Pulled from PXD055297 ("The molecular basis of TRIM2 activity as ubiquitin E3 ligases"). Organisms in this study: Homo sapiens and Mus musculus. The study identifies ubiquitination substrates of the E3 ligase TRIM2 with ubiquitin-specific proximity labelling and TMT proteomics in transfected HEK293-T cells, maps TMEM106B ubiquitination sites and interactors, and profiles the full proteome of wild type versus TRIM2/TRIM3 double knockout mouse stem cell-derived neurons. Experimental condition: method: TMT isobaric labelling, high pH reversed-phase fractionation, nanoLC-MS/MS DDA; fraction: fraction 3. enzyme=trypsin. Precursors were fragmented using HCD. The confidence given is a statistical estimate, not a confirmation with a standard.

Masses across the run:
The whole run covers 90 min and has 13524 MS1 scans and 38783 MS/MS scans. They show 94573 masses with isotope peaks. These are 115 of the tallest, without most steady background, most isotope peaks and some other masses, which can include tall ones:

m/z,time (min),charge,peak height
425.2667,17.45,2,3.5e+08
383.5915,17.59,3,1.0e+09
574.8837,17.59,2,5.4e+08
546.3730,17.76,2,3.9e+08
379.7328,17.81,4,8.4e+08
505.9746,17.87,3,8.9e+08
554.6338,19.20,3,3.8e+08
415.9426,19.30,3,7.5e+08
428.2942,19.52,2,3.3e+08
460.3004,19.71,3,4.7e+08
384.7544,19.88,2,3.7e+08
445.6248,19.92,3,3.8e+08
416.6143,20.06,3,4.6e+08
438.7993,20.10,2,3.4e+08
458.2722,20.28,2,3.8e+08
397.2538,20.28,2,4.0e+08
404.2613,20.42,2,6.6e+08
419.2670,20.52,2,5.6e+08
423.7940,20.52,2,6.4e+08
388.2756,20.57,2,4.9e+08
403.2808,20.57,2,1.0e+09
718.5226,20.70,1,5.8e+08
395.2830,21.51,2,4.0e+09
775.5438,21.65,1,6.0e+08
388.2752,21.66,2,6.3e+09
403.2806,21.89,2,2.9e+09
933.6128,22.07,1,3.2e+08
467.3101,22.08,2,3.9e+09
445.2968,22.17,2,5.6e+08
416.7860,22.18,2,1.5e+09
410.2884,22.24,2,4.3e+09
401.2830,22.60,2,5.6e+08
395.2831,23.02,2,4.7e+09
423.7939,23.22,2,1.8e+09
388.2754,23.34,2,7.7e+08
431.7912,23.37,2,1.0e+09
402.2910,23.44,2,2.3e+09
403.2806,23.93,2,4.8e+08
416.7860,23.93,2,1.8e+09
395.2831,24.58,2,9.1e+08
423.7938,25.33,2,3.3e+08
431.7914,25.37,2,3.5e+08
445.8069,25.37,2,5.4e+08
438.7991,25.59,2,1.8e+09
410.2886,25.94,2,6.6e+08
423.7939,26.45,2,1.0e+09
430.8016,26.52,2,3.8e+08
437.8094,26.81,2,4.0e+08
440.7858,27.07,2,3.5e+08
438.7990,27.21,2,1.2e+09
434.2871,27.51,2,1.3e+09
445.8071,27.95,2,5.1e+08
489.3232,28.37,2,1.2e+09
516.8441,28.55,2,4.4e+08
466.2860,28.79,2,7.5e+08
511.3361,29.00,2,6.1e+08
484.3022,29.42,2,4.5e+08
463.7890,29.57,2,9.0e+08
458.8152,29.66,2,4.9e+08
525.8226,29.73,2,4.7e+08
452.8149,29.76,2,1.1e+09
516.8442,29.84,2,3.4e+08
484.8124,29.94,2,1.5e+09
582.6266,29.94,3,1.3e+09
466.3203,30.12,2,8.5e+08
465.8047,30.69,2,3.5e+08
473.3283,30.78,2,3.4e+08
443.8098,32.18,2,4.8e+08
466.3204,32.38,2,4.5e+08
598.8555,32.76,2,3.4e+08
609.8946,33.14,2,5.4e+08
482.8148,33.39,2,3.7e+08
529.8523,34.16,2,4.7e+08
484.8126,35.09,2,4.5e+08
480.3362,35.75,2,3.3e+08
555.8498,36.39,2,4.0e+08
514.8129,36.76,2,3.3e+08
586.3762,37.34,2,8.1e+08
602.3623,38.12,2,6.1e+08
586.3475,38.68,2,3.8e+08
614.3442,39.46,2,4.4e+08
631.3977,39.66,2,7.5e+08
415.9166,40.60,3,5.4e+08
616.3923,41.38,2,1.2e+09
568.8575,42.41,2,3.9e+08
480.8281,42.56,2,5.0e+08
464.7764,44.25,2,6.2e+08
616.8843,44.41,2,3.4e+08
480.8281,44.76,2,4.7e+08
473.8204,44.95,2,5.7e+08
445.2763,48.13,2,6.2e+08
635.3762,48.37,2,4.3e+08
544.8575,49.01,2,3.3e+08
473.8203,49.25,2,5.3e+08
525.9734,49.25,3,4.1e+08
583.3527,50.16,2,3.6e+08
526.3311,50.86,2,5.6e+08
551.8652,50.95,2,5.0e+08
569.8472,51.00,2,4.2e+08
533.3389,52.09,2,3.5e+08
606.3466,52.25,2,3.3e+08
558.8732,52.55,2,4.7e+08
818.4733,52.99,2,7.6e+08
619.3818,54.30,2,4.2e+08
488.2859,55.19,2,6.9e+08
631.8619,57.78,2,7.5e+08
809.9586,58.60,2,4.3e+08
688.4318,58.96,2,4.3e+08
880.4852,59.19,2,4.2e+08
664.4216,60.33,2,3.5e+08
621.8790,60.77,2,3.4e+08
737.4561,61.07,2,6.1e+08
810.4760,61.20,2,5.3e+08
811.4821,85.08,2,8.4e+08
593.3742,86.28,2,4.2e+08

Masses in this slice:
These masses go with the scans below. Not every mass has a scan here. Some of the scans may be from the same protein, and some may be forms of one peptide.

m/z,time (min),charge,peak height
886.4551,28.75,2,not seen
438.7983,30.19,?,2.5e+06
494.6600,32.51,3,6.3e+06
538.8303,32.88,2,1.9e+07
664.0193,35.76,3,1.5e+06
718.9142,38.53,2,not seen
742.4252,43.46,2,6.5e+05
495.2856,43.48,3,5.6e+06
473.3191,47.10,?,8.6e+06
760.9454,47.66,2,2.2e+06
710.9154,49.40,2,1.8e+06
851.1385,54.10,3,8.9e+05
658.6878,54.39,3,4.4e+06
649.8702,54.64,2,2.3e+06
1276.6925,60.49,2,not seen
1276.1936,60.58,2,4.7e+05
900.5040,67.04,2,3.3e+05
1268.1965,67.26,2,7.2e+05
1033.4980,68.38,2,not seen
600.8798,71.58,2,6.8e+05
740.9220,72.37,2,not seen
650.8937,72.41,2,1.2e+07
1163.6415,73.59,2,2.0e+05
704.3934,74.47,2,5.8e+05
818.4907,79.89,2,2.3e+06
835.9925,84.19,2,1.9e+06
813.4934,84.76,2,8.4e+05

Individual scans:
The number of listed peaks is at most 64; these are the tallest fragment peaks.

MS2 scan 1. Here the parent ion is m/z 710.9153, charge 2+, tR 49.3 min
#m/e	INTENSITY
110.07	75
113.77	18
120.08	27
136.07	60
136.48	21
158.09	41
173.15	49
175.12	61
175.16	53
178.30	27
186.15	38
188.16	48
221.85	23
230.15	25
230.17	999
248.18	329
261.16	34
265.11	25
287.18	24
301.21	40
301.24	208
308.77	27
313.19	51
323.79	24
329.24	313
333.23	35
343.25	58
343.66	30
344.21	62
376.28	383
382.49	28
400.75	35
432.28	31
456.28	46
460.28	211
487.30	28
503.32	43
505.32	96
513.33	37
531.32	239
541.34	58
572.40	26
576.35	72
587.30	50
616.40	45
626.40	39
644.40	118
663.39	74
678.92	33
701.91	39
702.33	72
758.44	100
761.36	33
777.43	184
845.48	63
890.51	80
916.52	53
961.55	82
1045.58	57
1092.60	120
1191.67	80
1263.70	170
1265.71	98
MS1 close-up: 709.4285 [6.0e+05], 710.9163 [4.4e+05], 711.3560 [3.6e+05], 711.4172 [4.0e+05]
First choice: [+229.1629]-VMALNSAEK[+229.1629] [0.99]
Peak assignments: y1 at 376.28 | y2 at 505.32 | y3 at 576.35 | y4 at 663.39 | y5 at 777.43 | y6 at 890.51 | y7 at 961.55 | y8 at 1092.60 | b1 at 329.24 | b2 at 460.28 | b3 at 531.32 | b4 at 644.40 | b5 at 758.44 | b6 at 845.48 | b7 at 916.52 | y2-H2O at 487.30 | b4-H2O at 626.40 | a1 at 301.24 | a2 at 432.28 | a3 at 503.32 | p-H2O²⁺ at 701.91 | tag ion at 230.17

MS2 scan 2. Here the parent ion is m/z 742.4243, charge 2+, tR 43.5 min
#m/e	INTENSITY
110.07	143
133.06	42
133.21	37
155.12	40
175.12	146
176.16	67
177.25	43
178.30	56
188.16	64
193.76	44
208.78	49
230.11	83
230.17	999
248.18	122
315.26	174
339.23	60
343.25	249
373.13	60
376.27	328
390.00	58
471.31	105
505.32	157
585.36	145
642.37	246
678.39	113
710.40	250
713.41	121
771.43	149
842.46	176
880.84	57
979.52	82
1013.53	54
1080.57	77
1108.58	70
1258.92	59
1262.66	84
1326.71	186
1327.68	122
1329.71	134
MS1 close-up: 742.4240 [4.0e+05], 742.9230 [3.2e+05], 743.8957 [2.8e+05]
First choice: [+229.1629]-LQNWAHEK[+229.1629] [0.99]
Peak assignments: y1 at 376.27 | y2 at 505.32 | y3 at 642.37 | y4 at 713.41 | y6 at 1013.53 | b1 at 343.25 | b2 at 471.31 | b4 at 771.43 | b5 at 842.46 | b6 at 979.52 | a1 at 315.26 | imm(H) at 110.07 | tag ion at 230.17

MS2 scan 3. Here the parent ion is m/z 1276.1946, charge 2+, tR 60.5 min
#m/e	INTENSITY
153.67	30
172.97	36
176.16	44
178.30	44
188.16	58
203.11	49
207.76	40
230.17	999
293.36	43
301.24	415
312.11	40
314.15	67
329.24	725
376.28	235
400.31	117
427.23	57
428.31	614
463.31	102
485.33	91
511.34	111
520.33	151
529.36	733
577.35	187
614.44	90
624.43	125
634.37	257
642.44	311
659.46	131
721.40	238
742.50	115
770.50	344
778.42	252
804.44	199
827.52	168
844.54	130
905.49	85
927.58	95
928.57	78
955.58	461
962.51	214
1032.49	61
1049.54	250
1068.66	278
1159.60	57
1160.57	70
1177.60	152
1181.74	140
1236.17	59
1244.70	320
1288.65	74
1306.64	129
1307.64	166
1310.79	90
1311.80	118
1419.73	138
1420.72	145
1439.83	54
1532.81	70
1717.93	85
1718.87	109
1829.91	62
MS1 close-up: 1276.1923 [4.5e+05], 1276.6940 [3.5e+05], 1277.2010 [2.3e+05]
First choice: [+229.1629]-VVTLQGQIIEQSGTM[+15.9949]SGGGSK[+229.1629] [0.99]
Peak assignments: y1 at 376.28 | y2 at 463.31 | y3 at 520.33 | y4 at 577.35 | y5 at 634.37 | y6 at 721.40 | b1 at 329.24 | b2 at 428.31 | b3 at 529.36 | b4 at 642.44 | b5 at 770.50 | b6 at 827.52 | b7 at 955.58 | b8 at 1068.66 | b9 at 1181.74 | b10 at 1310.79 | y7-CH4SO at 804.44 | y8-CH4SO at 905.49 | y9-CH4SO at 962.51 | y10-CH4SO at 1049.54 | y11-CH4SO at 1177.60 | y12-CH4SO at 1306.64 | y13-CH4SO at 1419.73 | y14-CH4SO at 1532.81 | b3-H2O at 511.34 | b4-H2O at 624.43 | a1 at 301.24 | a2 at 400.31 | a4 at 614.44 | a7 at 927.58 | internal QGQ at 314.15 | internal LQGQ at 427.23 | tag ion at 230.17 | y12-CH4SO isotope at 1307.64 | b10 isotope at 1311.80

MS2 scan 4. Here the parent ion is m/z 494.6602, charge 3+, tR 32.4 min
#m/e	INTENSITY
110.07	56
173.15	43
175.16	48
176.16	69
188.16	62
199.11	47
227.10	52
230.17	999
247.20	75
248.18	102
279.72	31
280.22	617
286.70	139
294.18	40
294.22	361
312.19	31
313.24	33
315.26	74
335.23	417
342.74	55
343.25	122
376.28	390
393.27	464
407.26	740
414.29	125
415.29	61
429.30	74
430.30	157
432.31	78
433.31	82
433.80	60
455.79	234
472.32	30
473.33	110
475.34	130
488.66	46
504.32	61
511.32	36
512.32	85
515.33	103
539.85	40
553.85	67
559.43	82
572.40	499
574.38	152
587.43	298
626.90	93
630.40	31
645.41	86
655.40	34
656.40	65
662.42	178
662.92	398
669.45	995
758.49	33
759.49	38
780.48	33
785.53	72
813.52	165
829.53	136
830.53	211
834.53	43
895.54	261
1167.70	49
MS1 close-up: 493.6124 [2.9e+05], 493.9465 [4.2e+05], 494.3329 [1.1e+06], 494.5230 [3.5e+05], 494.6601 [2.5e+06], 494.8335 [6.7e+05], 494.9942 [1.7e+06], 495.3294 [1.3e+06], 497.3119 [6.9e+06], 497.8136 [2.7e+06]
First choice: [+229.1629]-K[+229.1629]PEPPVK[+229.1629] [0.99]
Peak assignments: y1 at 376.28 | y2 at 475.34 | y3 at 572.40 | y3²⁺ at 286.70 | y4 at 669.45 | y4²⁺ at 335.23 | y6 at 895.54 | b1 at 587.43 | b1²⁺ at 294.22 | b2²⁺ at 342.74 | b3 at 813.52 | b3²⁺ at 407.26 | b4²⁺ at 455.79 | b5²⁺ at 504.32 | b6²⁺ at 553.85 | y5-H2O at 780.48 | a1 at 559.43 | a3 at 785.53 | p-H2O³⁺ at 488.66 | internal PE-CO at 199.11 | internal PE at 227.10 | internal PPV at 294.18 | tag ion at 230.17

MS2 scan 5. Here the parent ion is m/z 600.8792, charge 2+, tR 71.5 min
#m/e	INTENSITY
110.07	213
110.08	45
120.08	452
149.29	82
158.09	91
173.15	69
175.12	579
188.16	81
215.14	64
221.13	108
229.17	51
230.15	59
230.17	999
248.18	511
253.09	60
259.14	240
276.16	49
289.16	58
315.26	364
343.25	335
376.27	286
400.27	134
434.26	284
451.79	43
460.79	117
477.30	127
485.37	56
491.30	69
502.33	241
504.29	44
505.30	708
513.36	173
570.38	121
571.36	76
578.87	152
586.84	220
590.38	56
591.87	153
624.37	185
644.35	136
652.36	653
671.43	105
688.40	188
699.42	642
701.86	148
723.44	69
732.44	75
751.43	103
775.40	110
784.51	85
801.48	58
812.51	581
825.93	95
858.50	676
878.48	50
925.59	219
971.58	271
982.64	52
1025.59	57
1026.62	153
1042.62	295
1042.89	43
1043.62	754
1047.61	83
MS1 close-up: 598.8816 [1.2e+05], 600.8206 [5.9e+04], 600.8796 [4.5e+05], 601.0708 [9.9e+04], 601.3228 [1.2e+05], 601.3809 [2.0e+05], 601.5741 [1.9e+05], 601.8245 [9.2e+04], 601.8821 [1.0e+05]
First choice: [+229.1629]-IGIGELITR [0.99]
Peak assignments: y1 at 175.12 | y2 at 276.16 | y4 at 502.33 | y6 at 688.40 | y7 at 801.48 | y8 at 858.50 | b1 at 343.25 | b2 at 400.27 | b3 at 513.36 | b4 at 570.38 | b5 at 699.42 | b6 at 812.51 | b7 at 925.59 | y1-NH3 at 158.09 | y2-NH3 at 259.14 | a1 at 315.26 | a3 at 485.37 | a5 at 671.43 | a6 at 784.51 | p-H2O²⁺ at 591.87 | tag ion at 230.17

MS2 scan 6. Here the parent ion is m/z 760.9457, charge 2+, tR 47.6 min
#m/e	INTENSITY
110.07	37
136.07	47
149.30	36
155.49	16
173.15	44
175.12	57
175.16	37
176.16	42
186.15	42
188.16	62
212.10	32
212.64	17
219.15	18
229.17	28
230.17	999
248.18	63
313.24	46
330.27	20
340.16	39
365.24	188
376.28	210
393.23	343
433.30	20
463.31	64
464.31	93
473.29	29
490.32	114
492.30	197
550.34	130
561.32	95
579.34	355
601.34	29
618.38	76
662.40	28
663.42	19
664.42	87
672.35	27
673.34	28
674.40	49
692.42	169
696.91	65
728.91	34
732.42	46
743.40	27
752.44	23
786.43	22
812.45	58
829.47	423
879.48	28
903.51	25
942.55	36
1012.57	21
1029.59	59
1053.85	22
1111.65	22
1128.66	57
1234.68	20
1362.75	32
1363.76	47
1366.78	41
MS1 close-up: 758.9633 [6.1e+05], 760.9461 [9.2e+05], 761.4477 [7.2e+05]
First choice: [+229.1629]-YVSLPNQNK[+229.1629] [0.99]
Peak assignments: y1 at 376.28 | y2 at 490.32 | y3 at 618.38 | y4 at 732.42 | y5 at 829.47 | y6 at 942.55 | y7 at 1029.59 | y8 at 1128.66 | b1 at 393.23 | b2 at 492.30 | b3 at 579.34 | b4 at 692.42 | b6 at 903.51 | y2-NH3 at 473.29 | y5-NH3 at 812.45 | y7-NH3 at 1012.57 | b3-H2O at 561.32 | a1 at 365.24 | a2 at 464.31 | a4 at 664.42 | p-NH3²⁺ at 752.44 | internal PN at 212.10 | internal PNQ at 340.16 | imm(Y) at 136.07 | tag ion at 230.17

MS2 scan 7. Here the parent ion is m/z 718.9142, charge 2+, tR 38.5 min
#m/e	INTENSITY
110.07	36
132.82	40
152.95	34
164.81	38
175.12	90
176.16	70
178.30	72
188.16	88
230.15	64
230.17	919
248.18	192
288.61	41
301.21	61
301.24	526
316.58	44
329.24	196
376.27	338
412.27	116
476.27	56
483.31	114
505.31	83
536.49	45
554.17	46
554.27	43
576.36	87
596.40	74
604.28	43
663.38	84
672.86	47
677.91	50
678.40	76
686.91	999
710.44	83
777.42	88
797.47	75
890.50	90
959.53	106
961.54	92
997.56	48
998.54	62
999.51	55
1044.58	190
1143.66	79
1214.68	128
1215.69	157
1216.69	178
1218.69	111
Compared with scan 1, the neutral mass is about 16.00 Da heavier. The peaks in common include scan 1's b1, y1, y2, y3, y4, y5, y6 and y7. Shifted by that mass: that scan's b2 to 476.27.
First choice: [+229.1629]-VM[+15.9949]ALNSAEK[+229.1629] [0.99]
Peak assignments: y1 at 376.27 | y2 at 505.31 | y3 at 576.36 | y4 at 663.38 | y5 at 777.42 | y6 at 890.50 | y7 at 961.54 | b1 at 329.24 | b2 at 476.27 | y8-CH4SO at 1044.58 | b2-CH4SO at 412.27 | b3-CH4SO at 483.31 | a1 at 301.24 | p-CH4SO²⁺ at 686.91 | tag ion at 230.17

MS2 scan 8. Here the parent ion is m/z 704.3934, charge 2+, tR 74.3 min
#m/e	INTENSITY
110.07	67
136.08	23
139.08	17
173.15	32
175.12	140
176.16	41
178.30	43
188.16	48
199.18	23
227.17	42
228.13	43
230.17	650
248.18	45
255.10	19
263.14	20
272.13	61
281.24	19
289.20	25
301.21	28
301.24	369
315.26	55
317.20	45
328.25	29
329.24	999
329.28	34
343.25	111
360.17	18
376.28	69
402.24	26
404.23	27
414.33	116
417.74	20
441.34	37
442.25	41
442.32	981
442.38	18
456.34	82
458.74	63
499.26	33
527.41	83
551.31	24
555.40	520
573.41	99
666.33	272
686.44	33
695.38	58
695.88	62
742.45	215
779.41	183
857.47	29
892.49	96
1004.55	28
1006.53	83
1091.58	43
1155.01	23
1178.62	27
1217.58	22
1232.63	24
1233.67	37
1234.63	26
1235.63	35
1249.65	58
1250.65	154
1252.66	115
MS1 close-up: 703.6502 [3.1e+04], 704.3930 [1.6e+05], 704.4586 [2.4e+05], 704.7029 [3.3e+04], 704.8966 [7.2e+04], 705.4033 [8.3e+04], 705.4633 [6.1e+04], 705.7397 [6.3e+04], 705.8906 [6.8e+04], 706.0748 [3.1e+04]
First choice: [+229.1629]-SSFDLLNLNR [0.99]
Peak assignments: y1 at 175.12 | y3 at 402.24 | y6 at 742.45 | y7 at 857.47 | y8 at 1004.55 | y9 at 1091.58 | b1 at 317.20 | b2 at 404.23 | b3 at 551.31 | b4 at 666.33 | b5 at 779.41 | b6 at 892.49 | b7 at 1006.53 | b9 at 1233.67 | y2-NH3 at 272.13 | y4-NH3 at 499.26 | a1 at 289.20 | p-H2O²⁺ at 695.38 | p-NH3²⁺ at 695.88 | tag ion at 230.17

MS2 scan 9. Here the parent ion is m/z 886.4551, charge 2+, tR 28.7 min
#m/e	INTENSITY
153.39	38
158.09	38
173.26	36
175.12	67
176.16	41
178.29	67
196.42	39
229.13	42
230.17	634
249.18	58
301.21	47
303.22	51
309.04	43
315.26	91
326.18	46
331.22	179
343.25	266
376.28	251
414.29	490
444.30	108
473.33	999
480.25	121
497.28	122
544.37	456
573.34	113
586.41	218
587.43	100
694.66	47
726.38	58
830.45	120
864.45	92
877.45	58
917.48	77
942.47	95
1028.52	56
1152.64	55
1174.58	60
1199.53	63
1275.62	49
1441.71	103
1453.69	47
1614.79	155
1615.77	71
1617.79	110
First choice: [+229.1629]-TLEQESEQTPGPAR [0.99]
Peak assignments: y1 at 175.12 | y5 at 497.28 | y7 at 726.38 | y9 at 942.47 | y13 at 1441.71 | b1 at 331.22 | b2 at 444.30 | b3 at 573.34 | b5 at 830.45 | b6 at 917.48 | b8 at 1174.58 | b9 at 1275.62 | y1-NH3 at 158.09 | y2-NH3 at 229.13 | y3-NH3 at 326.18 | y5-NH3 at 480.25 | b7-H2O at 1028.52 | a1 at 303.22 | p-H2O²⁺ at 877.45 | tag ion at 230.17

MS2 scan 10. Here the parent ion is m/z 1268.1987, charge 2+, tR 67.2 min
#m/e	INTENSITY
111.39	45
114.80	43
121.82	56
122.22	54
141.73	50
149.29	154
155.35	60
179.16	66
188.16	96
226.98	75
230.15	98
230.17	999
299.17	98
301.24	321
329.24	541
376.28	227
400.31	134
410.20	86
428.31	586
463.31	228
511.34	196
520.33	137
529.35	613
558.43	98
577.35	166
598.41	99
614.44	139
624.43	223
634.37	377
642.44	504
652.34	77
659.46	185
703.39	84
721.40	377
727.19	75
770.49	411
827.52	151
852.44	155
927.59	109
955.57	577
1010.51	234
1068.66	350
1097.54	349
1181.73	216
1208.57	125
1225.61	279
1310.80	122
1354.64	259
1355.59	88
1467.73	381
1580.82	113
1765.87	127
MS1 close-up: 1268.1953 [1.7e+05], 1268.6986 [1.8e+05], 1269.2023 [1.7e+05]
Compared with scan 3, the neutral mass is about 15.99 Da lighter. Shared peaks include scan 3's b8, b9, y1, y2, y3, y4, y5 and y6.
First choice: [+229.1629]-VVTLQGQIIEQSGTMSGGGSK[+229.1629] [0.99]
Peak assignments: y1 at 376.28 | y2 at 463.31 | y3 at 520.33 | y4 at 577.35 | y5 at 634.37 | y6 at 721.40 | y7 at 852.44 | y9 at 1010.51 | y10 at 1097.54 | y11 at 1225.61 | y12 at 1354.64 | y13 at 1467.73 | b1 at 329.24 | b2 at 428.31 | b3 at 529.35 | b4 at 642.44 | b5 at 770.49 | b6 at 827.52 | b7 at 955.57 | b8 at 1068.66 | b9 at 1181.73 | y6-H2O at 703.39 | y11-NH3 at 1208.57 | b3-H2O at 511.34 | b4-H2O at 624.43 | a1 at 301.24 | a2 at 400.31 | a4 at 614.44 | a7 at 927.59 | tag ion at 230.17

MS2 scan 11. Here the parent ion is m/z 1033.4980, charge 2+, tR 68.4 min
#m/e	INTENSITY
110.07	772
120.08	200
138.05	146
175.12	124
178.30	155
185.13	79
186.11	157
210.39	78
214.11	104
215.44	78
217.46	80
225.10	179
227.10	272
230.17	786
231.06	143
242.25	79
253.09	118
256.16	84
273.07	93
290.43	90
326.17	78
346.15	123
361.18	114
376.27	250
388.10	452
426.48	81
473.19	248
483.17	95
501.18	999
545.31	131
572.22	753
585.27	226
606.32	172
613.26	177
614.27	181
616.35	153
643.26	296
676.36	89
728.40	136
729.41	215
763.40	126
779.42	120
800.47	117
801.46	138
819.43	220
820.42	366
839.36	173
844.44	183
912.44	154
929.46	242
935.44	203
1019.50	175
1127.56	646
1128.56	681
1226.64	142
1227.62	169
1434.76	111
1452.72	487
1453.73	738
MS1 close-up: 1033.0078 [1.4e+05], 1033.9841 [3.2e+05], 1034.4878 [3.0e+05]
First choice: no peptide assigned

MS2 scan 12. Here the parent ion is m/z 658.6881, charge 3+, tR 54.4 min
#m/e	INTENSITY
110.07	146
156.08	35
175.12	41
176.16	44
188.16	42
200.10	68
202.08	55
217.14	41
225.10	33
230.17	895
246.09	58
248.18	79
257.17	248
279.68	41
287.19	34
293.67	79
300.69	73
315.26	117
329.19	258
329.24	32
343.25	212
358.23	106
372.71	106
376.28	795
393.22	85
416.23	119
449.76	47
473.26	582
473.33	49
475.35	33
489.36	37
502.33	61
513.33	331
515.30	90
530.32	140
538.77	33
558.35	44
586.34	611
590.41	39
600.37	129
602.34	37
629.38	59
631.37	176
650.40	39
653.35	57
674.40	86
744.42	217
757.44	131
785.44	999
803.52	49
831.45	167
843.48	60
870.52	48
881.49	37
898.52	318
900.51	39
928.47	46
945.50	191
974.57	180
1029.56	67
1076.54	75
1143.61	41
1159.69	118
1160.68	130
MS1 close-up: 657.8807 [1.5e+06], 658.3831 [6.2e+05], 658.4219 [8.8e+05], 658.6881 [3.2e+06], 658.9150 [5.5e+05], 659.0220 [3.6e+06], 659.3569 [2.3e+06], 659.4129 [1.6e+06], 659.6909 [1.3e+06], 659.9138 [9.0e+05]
First choice: [+229.1629]-QDLAQLMNSSGSHK[+229.1629] [0.99]
Peak assignments: y1 at 376.28 | y2 at 513.33 | y2²⁺ at 257.17 | y3 at 600.37 | y3²⁺ at 300.69 | y5 at 744.42 | y5²⁺ at 372.71 | y6 at 831.45 | y6²⁺ at 416.23 | y7 at 945.50 | y8 at 1076.54 | y8²⁺ at 538.77 | b1 at 358.23 | b2 at 473.26 | b3 at 586.34 | b5 at 785.44 | b6 at 898.52 | b7 at 1029.56 | y7-NH3 at 928.47 | b6-NH3 at 881.49 | a3 at 558.35 | a5 at 757.44 | a6 at 870.52 | internal AQ at 200.10 | internal NS at 202.08 | internal SH at 225.10 | internal MN at 246.09 | imm(H) at 110.07 | tag ion at 230.17

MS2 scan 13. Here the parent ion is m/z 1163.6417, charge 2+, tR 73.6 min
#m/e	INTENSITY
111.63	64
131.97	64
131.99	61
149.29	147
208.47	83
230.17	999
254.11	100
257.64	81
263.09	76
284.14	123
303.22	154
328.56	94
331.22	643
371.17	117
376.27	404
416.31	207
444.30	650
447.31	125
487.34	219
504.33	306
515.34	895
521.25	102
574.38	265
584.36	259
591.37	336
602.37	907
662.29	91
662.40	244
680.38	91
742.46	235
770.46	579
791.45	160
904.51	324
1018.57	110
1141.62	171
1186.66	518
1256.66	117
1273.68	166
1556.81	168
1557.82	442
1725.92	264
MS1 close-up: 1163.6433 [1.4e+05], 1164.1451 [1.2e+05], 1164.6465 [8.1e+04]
First choice: [+229.1629]-TLASPAPWSPANLEASGAK[+229.1629] [0.99]
Peak assignments: y1 at 376.27 | y2 at 447.31 | y3 at 504.33 | y4 at 591.37 | y5 at 662.40 | y6 at 791.45 | y8 at 1018.57 | y10 at 1186.66 | y11 at 1273.68 | y13 at 1556.81 | b1 at 331.22 | b2 at 444.30 | b3 at 515.34 | b4 at 602.37 | b6 at 770.46 | y11-NH3 at 1256.66 | b4-H2O at 584.36 | a1 at 303.22 | a2 at 416.31 | a3 at 487.34 | a6 at 742.46 | internal PW at 284.14 | internal PWS at 371.17 | tag ion at 230.17

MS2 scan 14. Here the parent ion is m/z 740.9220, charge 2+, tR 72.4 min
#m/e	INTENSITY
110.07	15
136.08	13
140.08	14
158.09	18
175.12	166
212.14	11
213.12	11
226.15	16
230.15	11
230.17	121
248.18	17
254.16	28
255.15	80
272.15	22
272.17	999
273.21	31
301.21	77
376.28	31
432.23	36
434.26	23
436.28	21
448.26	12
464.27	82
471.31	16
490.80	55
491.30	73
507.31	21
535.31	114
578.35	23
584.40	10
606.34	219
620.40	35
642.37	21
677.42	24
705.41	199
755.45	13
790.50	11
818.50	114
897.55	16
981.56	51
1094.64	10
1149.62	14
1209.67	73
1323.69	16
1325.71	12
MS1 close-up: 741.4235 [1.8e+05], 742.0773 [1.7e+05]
First choice: [+229.1629]-AYAAVLYIDPR [0.99]
Peak assignments: y1 at 175.12 | y2 at 272.17 | b1 at 301.21 | b2 at 464.27 | b3 at 535.31 | b4 at 606.34 | b5 at 705.41 | b6 at 818.50 | b7 at 981.56 | b8 at 1094.64 | b9 at 1209.67 | y1-NH3 at 158.09 | y2-H2O at 254.16 | y2-NH3 at 255.15 | a1 at 273.21 | a2 at 436.28 | a3 at 507.31 | a4 at 578.35 | a5 at 677.42 | a6 at 790.50 | imm(Y) at 136.08 | tag ion at 230.17

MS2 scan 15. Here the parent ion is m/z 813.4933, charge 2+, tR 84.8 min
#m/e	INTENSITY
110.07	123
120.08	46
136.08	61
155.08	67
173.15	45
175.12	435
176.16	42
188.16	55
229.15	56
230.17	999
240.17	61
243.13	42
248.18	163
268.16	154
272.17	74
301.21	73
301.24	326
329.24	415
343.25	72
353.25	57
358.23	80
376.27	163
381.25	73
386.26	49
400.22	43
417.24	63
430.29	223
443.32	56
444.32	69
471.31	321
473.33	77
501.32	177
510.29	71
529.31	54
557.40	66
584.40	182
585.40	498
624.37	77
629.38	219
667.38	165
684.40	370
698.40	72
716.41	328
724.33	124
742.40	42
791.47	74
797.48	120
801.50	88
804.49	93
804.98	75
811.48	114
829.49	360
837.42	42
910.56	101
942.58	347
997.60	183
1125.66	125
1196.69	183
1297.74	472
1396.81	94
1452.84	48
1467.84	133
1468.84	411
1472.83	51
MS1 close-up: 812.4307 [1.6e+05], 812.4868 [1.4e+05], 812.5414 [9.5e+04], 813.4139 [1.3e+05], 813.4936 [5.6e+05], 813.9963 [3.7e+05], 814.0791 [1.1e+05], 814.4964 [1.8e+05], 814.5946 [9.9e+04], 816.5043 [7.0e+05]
First choice: [+229.1629]-VTAQSIIPGILER [0.99]
Peak assignments: y1 at 175.12 | y3 at 417.24 | y6 at 684.40 | y7 at 797.48 | y8 at 910.56 | y9 at 997.60 | y10 at 1125.66 | y11 at 1196.69 | y12 at 1297.74 | b1 at 329.24 | b2 at 430.29 | b3 at 501.32 | b4 at 629.38 | b5 at 716.41 | b6 at 829.49 | b7 at 942.58 | y3-NH3 at 400.22 | y6-NH3 at 667.38 | b5-H2O at 698.40 | b6-H2O at 811.48 | a1 at 301.24 | a3 at 473.33 | a6 at 801.50 | p-H2O²⁺ at 804.49 | p-NH3²⁺ at 804.98 | internal PG at 155.08 | internal LE at 243.13 | internal IPG at 268.16 | internal IIPG at 381.25 | internal PGILE at 510.29 | tag ion at 230.17

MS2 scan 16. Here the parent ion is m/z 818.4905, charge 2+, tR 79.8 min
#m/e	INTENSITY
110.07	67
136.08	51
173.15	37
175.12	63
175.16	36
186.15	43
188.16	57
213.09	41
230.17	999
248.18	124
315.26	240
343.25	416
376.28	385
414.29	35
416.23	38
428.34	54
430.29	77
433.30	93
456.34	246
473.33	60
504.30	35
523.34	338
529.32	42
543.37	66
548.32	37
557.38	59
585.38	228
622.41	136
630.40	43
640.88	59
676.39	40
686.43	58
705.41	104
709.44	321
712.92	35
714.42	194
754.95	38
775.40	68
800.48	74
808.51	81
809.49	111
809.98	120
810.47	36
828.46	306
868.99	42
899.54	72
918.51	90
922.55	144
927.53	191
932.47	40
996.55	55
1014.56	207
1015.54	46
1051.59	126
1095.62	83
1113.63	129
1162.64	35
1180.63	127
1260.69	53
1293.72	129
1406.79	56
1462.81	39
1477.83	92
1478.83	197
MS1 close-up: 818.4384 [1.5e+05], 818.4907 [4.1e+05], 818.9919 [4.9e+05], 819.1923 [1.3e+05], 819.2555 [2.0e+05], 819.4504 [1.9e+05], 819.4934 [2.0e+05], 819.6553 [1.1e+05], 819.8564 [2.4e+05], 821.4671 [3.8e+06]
First choice: [+229.1629]-LLEENVSVFK[+229.1629] [0.99]
Peak assignments: y1 at 376.28 | y2 at 523.34 | y3 at 622.41 | y4 at 709.44 | y5 at 808.51 | y6 at 922.55 | y7 at 1051.59 | y8 at 1180.63 | y9 at 1293.72 | b1 at 343.25 | b2 at 456.34 | b3 at 585.38 | b4 at 714.42 | b5 at 828.46 | b6 at 927.53 | b7 at 1014.56 | b8 at 1113.63 | b7-H2O at 996.55 | b8-H2O at 1095.62 | a1 at 315.26 | a2 at 428.34 | a3 at 557.38 | a4 at 686.43 | a6 at 899.54 | p-H2O²⁺ at 809.49 | p-NH3²⁺ at 809.98 | tag ion at 230.17

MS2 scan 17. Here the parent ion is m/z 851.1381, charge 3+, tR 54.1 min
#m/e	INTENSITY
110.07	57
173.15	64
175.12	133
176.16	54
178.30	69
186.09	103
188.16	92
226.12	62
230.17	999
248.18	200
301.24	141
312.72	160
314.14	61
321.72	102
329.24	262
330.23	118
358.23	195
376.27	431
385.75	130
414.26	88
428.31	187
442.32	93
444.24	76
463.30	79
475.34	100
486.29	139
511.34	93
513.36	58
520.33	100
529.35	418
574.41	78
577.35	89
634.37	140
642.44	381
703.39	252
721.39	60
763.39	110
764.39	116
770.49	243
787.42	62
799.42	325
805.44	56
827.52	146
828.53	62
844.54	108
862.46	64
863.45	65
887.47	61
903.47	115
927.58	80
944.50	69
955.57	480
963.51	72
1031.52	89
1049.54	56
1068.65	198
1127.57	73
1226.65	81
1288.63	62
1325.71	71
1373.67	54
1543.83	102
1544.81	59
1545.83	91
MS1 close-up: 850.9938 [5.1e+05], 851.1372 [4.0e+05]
The same neutral mass as scan 3, at another charge, but 6 min earlier. The peaks in common include that scan's b6, b7, b8, y1, y2, y3, y4 and y5.
First choice: [+229.1629]-VVTLQGQIIEQSGTM[+15.9949]SGGGSK[+229.1629] [0.90]
Peak assignments: y1 at 376.27 | y2 at 463.30 | y3 at 520.33 | y4 at 577.35 | y5 at 634.37 | b1 at 329.24 | b2 at 428.31 | b3 at 529.35 | b4 at 642.44 | b5 at 770.49 | b6 at 827.52 | b7 at 955.57 | b8 at 1068.65 | y6-H2O at 703.39 | y10-CH4SO at 1049.54 | b3-H2O at 511.34 | a1 at 301.24 | a7 at 927.58 | internal QG at 186.09 | internal QGQ at 314.14 | tag ion at 230.17
Probable co-eluting peptide: [+229.1629]-QQYNVTYVVK[+229.1629] (2+), giving y2 at 475.34 | b2 at 486.29 | y3 at 574.41 | b4 at 763.39 | b5 at 862.46 | b6 at 963.51

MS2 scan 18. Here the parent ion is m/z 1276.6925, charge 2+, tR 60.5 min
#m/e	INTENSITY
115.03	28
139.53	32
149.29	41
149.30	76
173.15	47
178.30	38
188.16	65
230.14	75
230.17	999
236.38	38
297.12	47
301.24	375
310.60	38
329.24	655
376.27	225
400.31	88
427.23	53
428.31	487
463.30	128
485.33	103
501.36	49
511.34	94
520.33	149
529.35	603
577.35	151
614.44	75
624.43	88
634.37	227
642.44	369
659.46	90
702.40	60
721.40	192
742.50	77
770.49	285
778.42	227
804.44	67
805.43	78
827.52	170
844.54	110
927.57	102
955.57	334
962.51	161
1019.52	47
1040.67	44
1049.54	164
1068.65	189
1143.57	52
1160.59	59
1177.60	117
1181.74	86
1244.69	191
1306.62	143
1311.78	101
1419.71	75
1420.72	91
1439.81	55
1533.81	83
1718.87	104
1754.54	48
First choice: [+229.1629]-VVTLQGQIIEQSGTM[+15.9949]SGGGSK[+229.1629] at M+1 [0.90]; else [+229.1629]-VVTLQGQIIEQ[+0.9840]SGTM[+15.9949]SGGGSK[+229.1629] [0.05]
The extra dalton could be deamidation or an isotope peak.
Peak assignments for the first candidate: y1 at 376.27 | y2 at 463.30 | y3 at 520.33 | y4 at 577.35 | y5 at 634.37 | y6 at 721.40 | b1 at 329.24 | b2 at 428.31 | b3 at 529.35 | b4 at 642.44 | b5 at 770.49 | b6 at 827.52 | b7 at 955.57 | b8 at 1068.65 | b9 at 1181.74 | y7-CH4SO at 804.44 | y9-CH4SO at 962.51 | y10-CH4SO at 1049.54 | y11-CH4SO at 1177.60 | b3-H2O at 511.34 | b4-H2O at 624.43 | a1 at 301.24 | a2 at 400.31 | a3 at 501.36 | a4 at 614.44 | a5 at 742.50 | a7 at 927.57 | a8 at 1040.67 | internal LQGQ at 427.23 | tag ion at 230.17

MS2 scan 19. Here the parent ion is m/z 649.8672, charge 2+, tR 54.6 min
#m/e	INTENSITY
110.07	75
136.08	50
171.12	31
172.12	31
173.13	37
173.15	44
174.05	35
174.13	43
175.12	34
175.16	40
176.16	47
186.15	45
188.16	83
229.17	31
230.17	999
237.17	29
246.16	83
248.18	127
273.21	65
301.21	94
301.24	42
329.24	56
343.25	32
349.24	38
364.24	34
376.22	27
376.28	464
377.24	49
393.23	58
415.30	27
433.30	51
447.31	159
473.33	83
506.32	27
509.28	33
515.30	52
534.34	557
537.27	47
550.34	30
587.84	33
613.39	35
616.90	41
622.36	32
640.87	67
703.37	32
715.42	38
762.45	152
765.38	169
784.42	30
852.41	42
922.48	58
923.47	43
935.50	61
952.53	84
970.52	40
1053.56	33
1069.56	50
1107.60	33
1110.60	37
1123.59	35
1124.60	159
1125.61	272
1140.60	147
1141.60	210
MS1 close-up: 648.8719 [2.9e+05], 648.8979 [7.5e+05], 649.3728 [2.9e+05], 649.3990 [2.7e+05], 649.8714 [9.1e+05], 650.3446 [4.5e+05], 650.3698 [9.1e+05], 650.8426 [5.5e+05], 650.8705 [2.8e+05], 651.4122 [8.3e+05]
First choice: [+229.1629]-FC[+57.0215]LDSAK[+229.1629] [0.90]
Peak assignments: y1 at 376.28 | y2 at 447.31 | y3 at 534.34 | y5 at 762.45 | y6 at 922.48 | b1 at 377.24 | b2 at 537.27 | b4 at 765.38 | b5 at 852.41 | a1 at 349.24 | a2 at 509.28 | a3 at 622.36 | p-H2O²⁺ at 640.87 | tag ion at 230.17

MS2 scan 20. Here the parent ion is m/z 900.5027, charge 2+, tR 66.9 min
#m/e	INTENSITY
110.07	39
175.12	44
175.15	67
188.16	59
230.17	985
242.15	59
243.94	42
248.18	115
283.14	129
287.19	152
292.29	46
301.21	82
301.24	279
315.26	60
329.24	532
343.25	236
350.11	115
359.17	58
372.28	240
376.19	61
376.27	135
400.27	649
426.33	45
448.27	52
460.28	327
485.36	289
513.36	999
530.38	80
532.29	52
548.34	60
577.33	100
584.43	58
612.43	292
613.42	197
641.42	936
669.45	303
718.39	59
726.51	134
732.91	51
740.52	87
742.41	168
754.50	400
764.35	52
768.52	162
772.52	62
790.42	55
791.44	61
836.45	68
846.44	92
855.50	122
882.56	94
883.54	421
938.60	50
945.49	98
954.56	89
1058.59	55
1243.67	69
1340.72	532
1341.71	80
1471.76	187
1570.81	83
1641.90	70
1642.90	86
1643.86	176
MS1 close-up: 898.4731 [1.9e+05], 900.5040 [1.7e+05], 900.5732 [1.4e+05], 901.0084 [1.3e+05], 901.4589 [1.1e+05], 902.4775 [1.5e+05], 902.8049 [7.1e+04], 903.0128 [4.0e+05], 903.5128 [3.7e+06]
First choice: [+229.1629]-VMPNAIVQSVGVSGGR [0.99]
Peak assignments: y1 at 175.12 | y4 at 376.19 | y6 at 532.29 | y8 at 718.39 | y9 at 846.44 | y10 at 945.49 | y11 at 1058.59 | y13 at 1243.67 | y14 at 1340.72 | y15 at 1471.76 | b1 at 329.24 | b2 at 460.28 | b5 at 742.41 | b6 at 855.50 | b7 at 954.56 | y4-NH3 at 359.17 | a1 at 301.24 | internal PNA at 283.14 | tag ion at 230.17

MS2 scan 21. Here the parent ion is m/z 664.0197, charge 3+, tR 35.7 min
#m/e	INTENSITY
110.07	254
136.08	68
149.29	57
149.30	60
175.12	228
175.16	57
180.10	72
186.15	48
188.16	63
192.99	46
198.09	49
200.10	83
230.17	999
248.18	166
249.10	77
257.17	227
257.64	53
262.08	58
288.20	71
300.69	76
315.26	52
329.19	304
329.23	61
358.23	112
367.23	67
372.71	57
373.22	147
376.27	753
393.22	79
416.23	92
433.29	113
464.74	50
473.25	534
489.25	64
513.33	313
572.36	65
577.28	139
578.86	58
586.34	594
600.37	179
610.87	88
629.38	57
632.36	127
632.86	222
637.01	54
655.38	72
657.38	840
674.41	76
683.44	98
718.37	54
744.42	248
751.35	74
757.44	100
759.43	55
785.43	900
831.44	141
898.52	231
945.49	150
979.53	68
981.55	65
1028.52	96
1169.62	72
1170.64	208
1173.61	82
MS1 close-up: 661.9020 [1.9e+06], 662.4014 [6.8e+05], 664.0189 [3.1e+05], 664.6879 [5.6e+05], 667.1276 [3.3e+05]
Compared with scan 12, this peptide measures about 15.99 Da heavier. Shared peaks include that scan's y2²⁺, y3, y3²⁺, y5, y5²⁺, y6, y6²⁺ and y7.
First choice: [+229.1629]-QDLAQLM[+15.9949]NSSGSHK[+229.1629] [0.99]
Peak assignments: y1 at 376.27 | y2 at 513.33 | y2²⁺ at 257.17 | y3 at 600.37 | y3²⁺ at 300.69 | y4²⁺ at 329.19 | y5 at 744.42 | y5²⁺ at 372.71 | y6 at 831.44 | y6²⁺ at 416.23 | y7 at 945.49 | b1 at 358.23 | b2 at 473.25 | b3 at 586.34 | b4 at 657.38 | b5 at 785.43 | b6 at 898.52 | y7-NH3²⁺ at 464.74 | b7-CH4SO at 981.55 | b7-NH3 at 1028.52 | a4 at 629.38 | a5 at 757.44 | internal AQ at 200.10 | internal M[+15.9949]N at 262.08 | imm(H) at 110.07 | tag ion at 230.17

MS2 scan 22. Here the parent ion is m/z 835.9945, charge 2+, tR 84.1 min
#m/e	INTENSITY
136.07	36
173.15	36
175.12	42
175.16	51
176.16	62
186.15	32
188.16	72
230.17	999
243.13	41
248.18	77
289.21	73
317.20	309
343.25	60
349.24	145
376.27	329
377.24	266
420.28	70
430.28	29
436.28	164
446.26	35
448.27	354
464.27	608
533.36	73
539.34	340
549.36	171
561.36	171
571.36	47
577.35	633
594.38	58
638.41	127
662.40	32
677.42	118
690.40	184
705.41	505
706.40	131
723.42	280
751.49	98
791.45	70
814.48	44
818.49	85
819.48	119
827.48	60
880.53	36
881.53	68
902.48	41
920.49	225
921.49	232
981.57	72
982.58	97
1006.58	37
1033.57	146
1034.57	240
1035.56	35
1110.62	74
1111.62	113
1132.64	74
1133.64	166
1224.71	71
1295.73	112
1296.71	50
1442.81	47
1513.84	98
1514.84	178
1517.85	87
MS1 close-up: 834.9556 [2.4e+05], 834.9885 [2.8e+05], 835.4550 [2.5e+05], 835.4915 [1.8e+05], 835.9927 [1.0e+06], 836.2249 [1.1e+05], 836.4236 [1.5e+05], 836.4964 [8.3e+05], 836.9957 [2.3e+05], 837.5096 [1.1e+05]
First choice: [+229.1629]-FAIETELVYK[+229.1629] [0.99]
Peak assignments: y1 at 376.27 | y2 at 539.34 | y3 at 638.41 | y4 at 751.49 | y5 at 880.53 | y6 at 981.57 | y7 at 1110.62 | b1 at 377.24 | b2 at 448.27 | b3 at 561.36 | b4 at 690.40 | b5 at 791.45 | b6 at 920.49 | b7 at 1033.57 | b8 at 1132.64 | b6-H2O at 902.48 | a1 at 349.24 | a2 at 420.28 | a3 at 533.36 | a4 at 662.40 | p-NH3²⁺ at 827.48 | imm(Y) at 136.07 | tag ion at 230.17 | b6 isotope at 921.49

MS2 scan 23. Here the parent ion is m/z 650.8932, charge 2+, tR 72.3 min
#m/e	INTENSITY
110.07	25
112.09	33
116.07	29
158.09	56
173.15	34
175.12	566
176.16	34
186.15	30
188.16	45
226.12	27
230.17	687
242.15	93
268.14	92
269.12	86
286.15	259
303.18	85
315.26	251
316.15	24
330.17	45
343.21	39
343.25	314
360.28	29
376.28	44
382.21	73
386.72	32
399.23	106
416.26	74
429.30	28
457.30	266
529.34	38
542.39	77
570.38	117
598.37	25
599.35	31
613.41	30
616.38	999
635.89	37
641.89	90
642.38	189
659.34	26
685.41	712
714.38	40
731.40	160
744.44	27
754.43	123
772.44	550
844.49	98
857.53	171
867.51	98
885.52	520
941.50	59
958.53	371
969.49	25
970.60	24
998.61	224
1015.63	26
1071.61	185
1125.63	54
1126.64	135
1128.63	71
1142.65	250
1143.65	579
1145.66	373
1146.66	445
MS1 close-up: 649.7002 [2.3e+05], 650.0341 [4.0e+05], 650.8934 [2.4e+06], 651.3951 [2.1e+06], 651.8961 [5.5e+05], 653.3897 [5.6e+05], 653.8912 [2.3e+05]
First choice: [+229.1629]-LNIDSIIQR [0.99]
Peak assignments: y1 at 175.12 | y2 at 303.18 | y3 at 416.26 | y4 at 529.34 | y5 at 616.38 | y6 at 731.40 | y7 at 844.49 | y8 at 958.53 | b1 at 343.25 | b2 at 457.30 | b3 at 570.38 | b4 at 685.41 | b5 at 772.44 | b6 at 885.52 | b7 at 998.61 | y1-NH3 at 158.09 | y2-NH3 at 286.15 | y3-NH3 at 399.23 | y5-H2O at 598.37 | y5-NH3 at 599.35 | y6-NH3 at 714.38 | y8-NH3 at 941.50 | b5-H2O at 754.43 | b6-H2O at 867.51 | a1 at 315.26 | a2 at 429.30 | a3 at 542.39 | a5 at 744.44 | a6 at 857.53 | p-H2O²⁺ at 641.89 | p-NH3²⁺ at 642.38 | internal IQ at 242.15 | internal IDS at 316.15 | imm(R-NH3) at 112.09 | tag ion at 230.17

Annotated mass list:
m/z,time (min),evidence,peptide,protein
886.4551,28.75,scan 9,[+229.1629]-TLEQESEQTPGPAR,Fam193b
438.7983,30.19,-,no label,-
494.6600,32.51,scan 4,[+229.1629]-K[+229.1629]PEPPVK[+229.1629],Morc2a
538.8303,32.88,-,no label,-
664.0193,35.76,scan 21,[+229.1629]-QDLAQLM[+15.9949]NSSGSHK[+229.1629],Cops4
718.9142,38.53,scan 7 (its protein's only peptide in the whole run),[+229.1629]-VM[+15.9949]ALNSAEK[+229.1629],Tbc1d7 (rests on one peptide)
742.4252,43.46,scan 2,[+229.1629]-LQNWAHEK[+229.1629],Vps11
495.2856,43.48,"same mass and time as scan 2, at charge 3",[+229.1629]-LQNWAHEK[+229.1629],Vps11
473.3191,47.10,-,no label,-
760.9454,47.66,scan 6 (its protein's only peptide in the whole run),[+229.1629]-YVSLPNQNK[+229.1629],Abhd4 (rests on one peptide)
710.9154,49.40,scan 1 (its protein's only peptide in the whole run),[+229.1629]-VMALNSAEK[+229.1629],Tbc1d7 (rests on one peptide)
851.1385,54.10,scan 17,[+229.1629]-VVTLQGQIIEQSGTM[+15.9949]SGGGSK[+229.1629],Smc4
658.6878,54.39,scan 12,[+229.1629]-QDLAQLMNSSGSHK[+229.1629],Cops4
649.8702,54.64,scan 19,[+229.1629]-FC[+57.0215]LDSAK[+229.1629],Fam193b
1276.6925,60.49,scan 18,[+229.1629]-VVTLQGQIIEQSGTM[+15.9949]SGGGSK[+229.1629] at M+1,Smc4
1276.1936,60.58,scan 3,[+229.1629]-VVTLQGQIIEQSGTM[+15.9949]SGGGSK[+229.1629],Smc4
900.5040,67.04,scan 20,[+229.1629]-VMPNAIVQSVGVSGGR,Aifm1
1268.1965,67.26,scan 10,[+229.1629]-VVTLQGQIIEQSGTMSGGGSK[+229.1629],Smc4
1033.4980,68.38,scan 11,no label,-
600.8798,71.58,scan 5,[+229.1629]-IGIGELITR,Cluh
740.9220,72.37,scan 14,[+229.1629]-AYAAVLYIDPR,Morc2a (or a close relative)
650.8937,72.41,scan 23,[+229.1629]-LNIDSIIQR,Ppp1cc
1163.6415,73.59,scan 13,[+229.1629]-TLASPAPWSPANLEASGAK[+229.1629],Fam193b
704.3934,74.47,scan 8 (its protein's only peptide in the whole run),[+229.1629]-SSFDLLNLNR,INTS6L (rests on one peptide)
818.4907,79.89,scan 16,[+229.1629]-LLEENVSVFK[+229.1629],Smc4
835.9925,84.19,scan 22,[+229.1629]-FAIETELVYK[+229.1629],Morc2a
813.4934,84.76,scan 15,[+229.1629]-VTAQSIIPGILER,Cluh

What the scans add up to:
- Scans 3, 10, 16, 17 and 18: 2 peptides of Structural maintenance of chromosomes protein 4 (Smc4, Q8CG47). These scans cover residues 735-755 and 856-865 of its 1286 residues.
- Scans 4, 14 and 22: 3 peptides of ATPase MORC2A (Morc2a, Q69ZX6). These scans cover residues 165-174, 242-252 and 720-726 of its 1030 residues. 1 of the peptides could also come from a close relative.
- Scans 5 and 15: 2 peptides of Clustered mitochondria protein homolog (Cluh, Q5SW19). These scans cover residues 482-494 and 813-821 of its 1315 residues.
- Scans 9, 13 and 19: 3 peptides of Protein FAM193B (Fam193b, Q3U2K0). These scans cover residues 718-736, 797-810 and 862-868 of its 892 residues.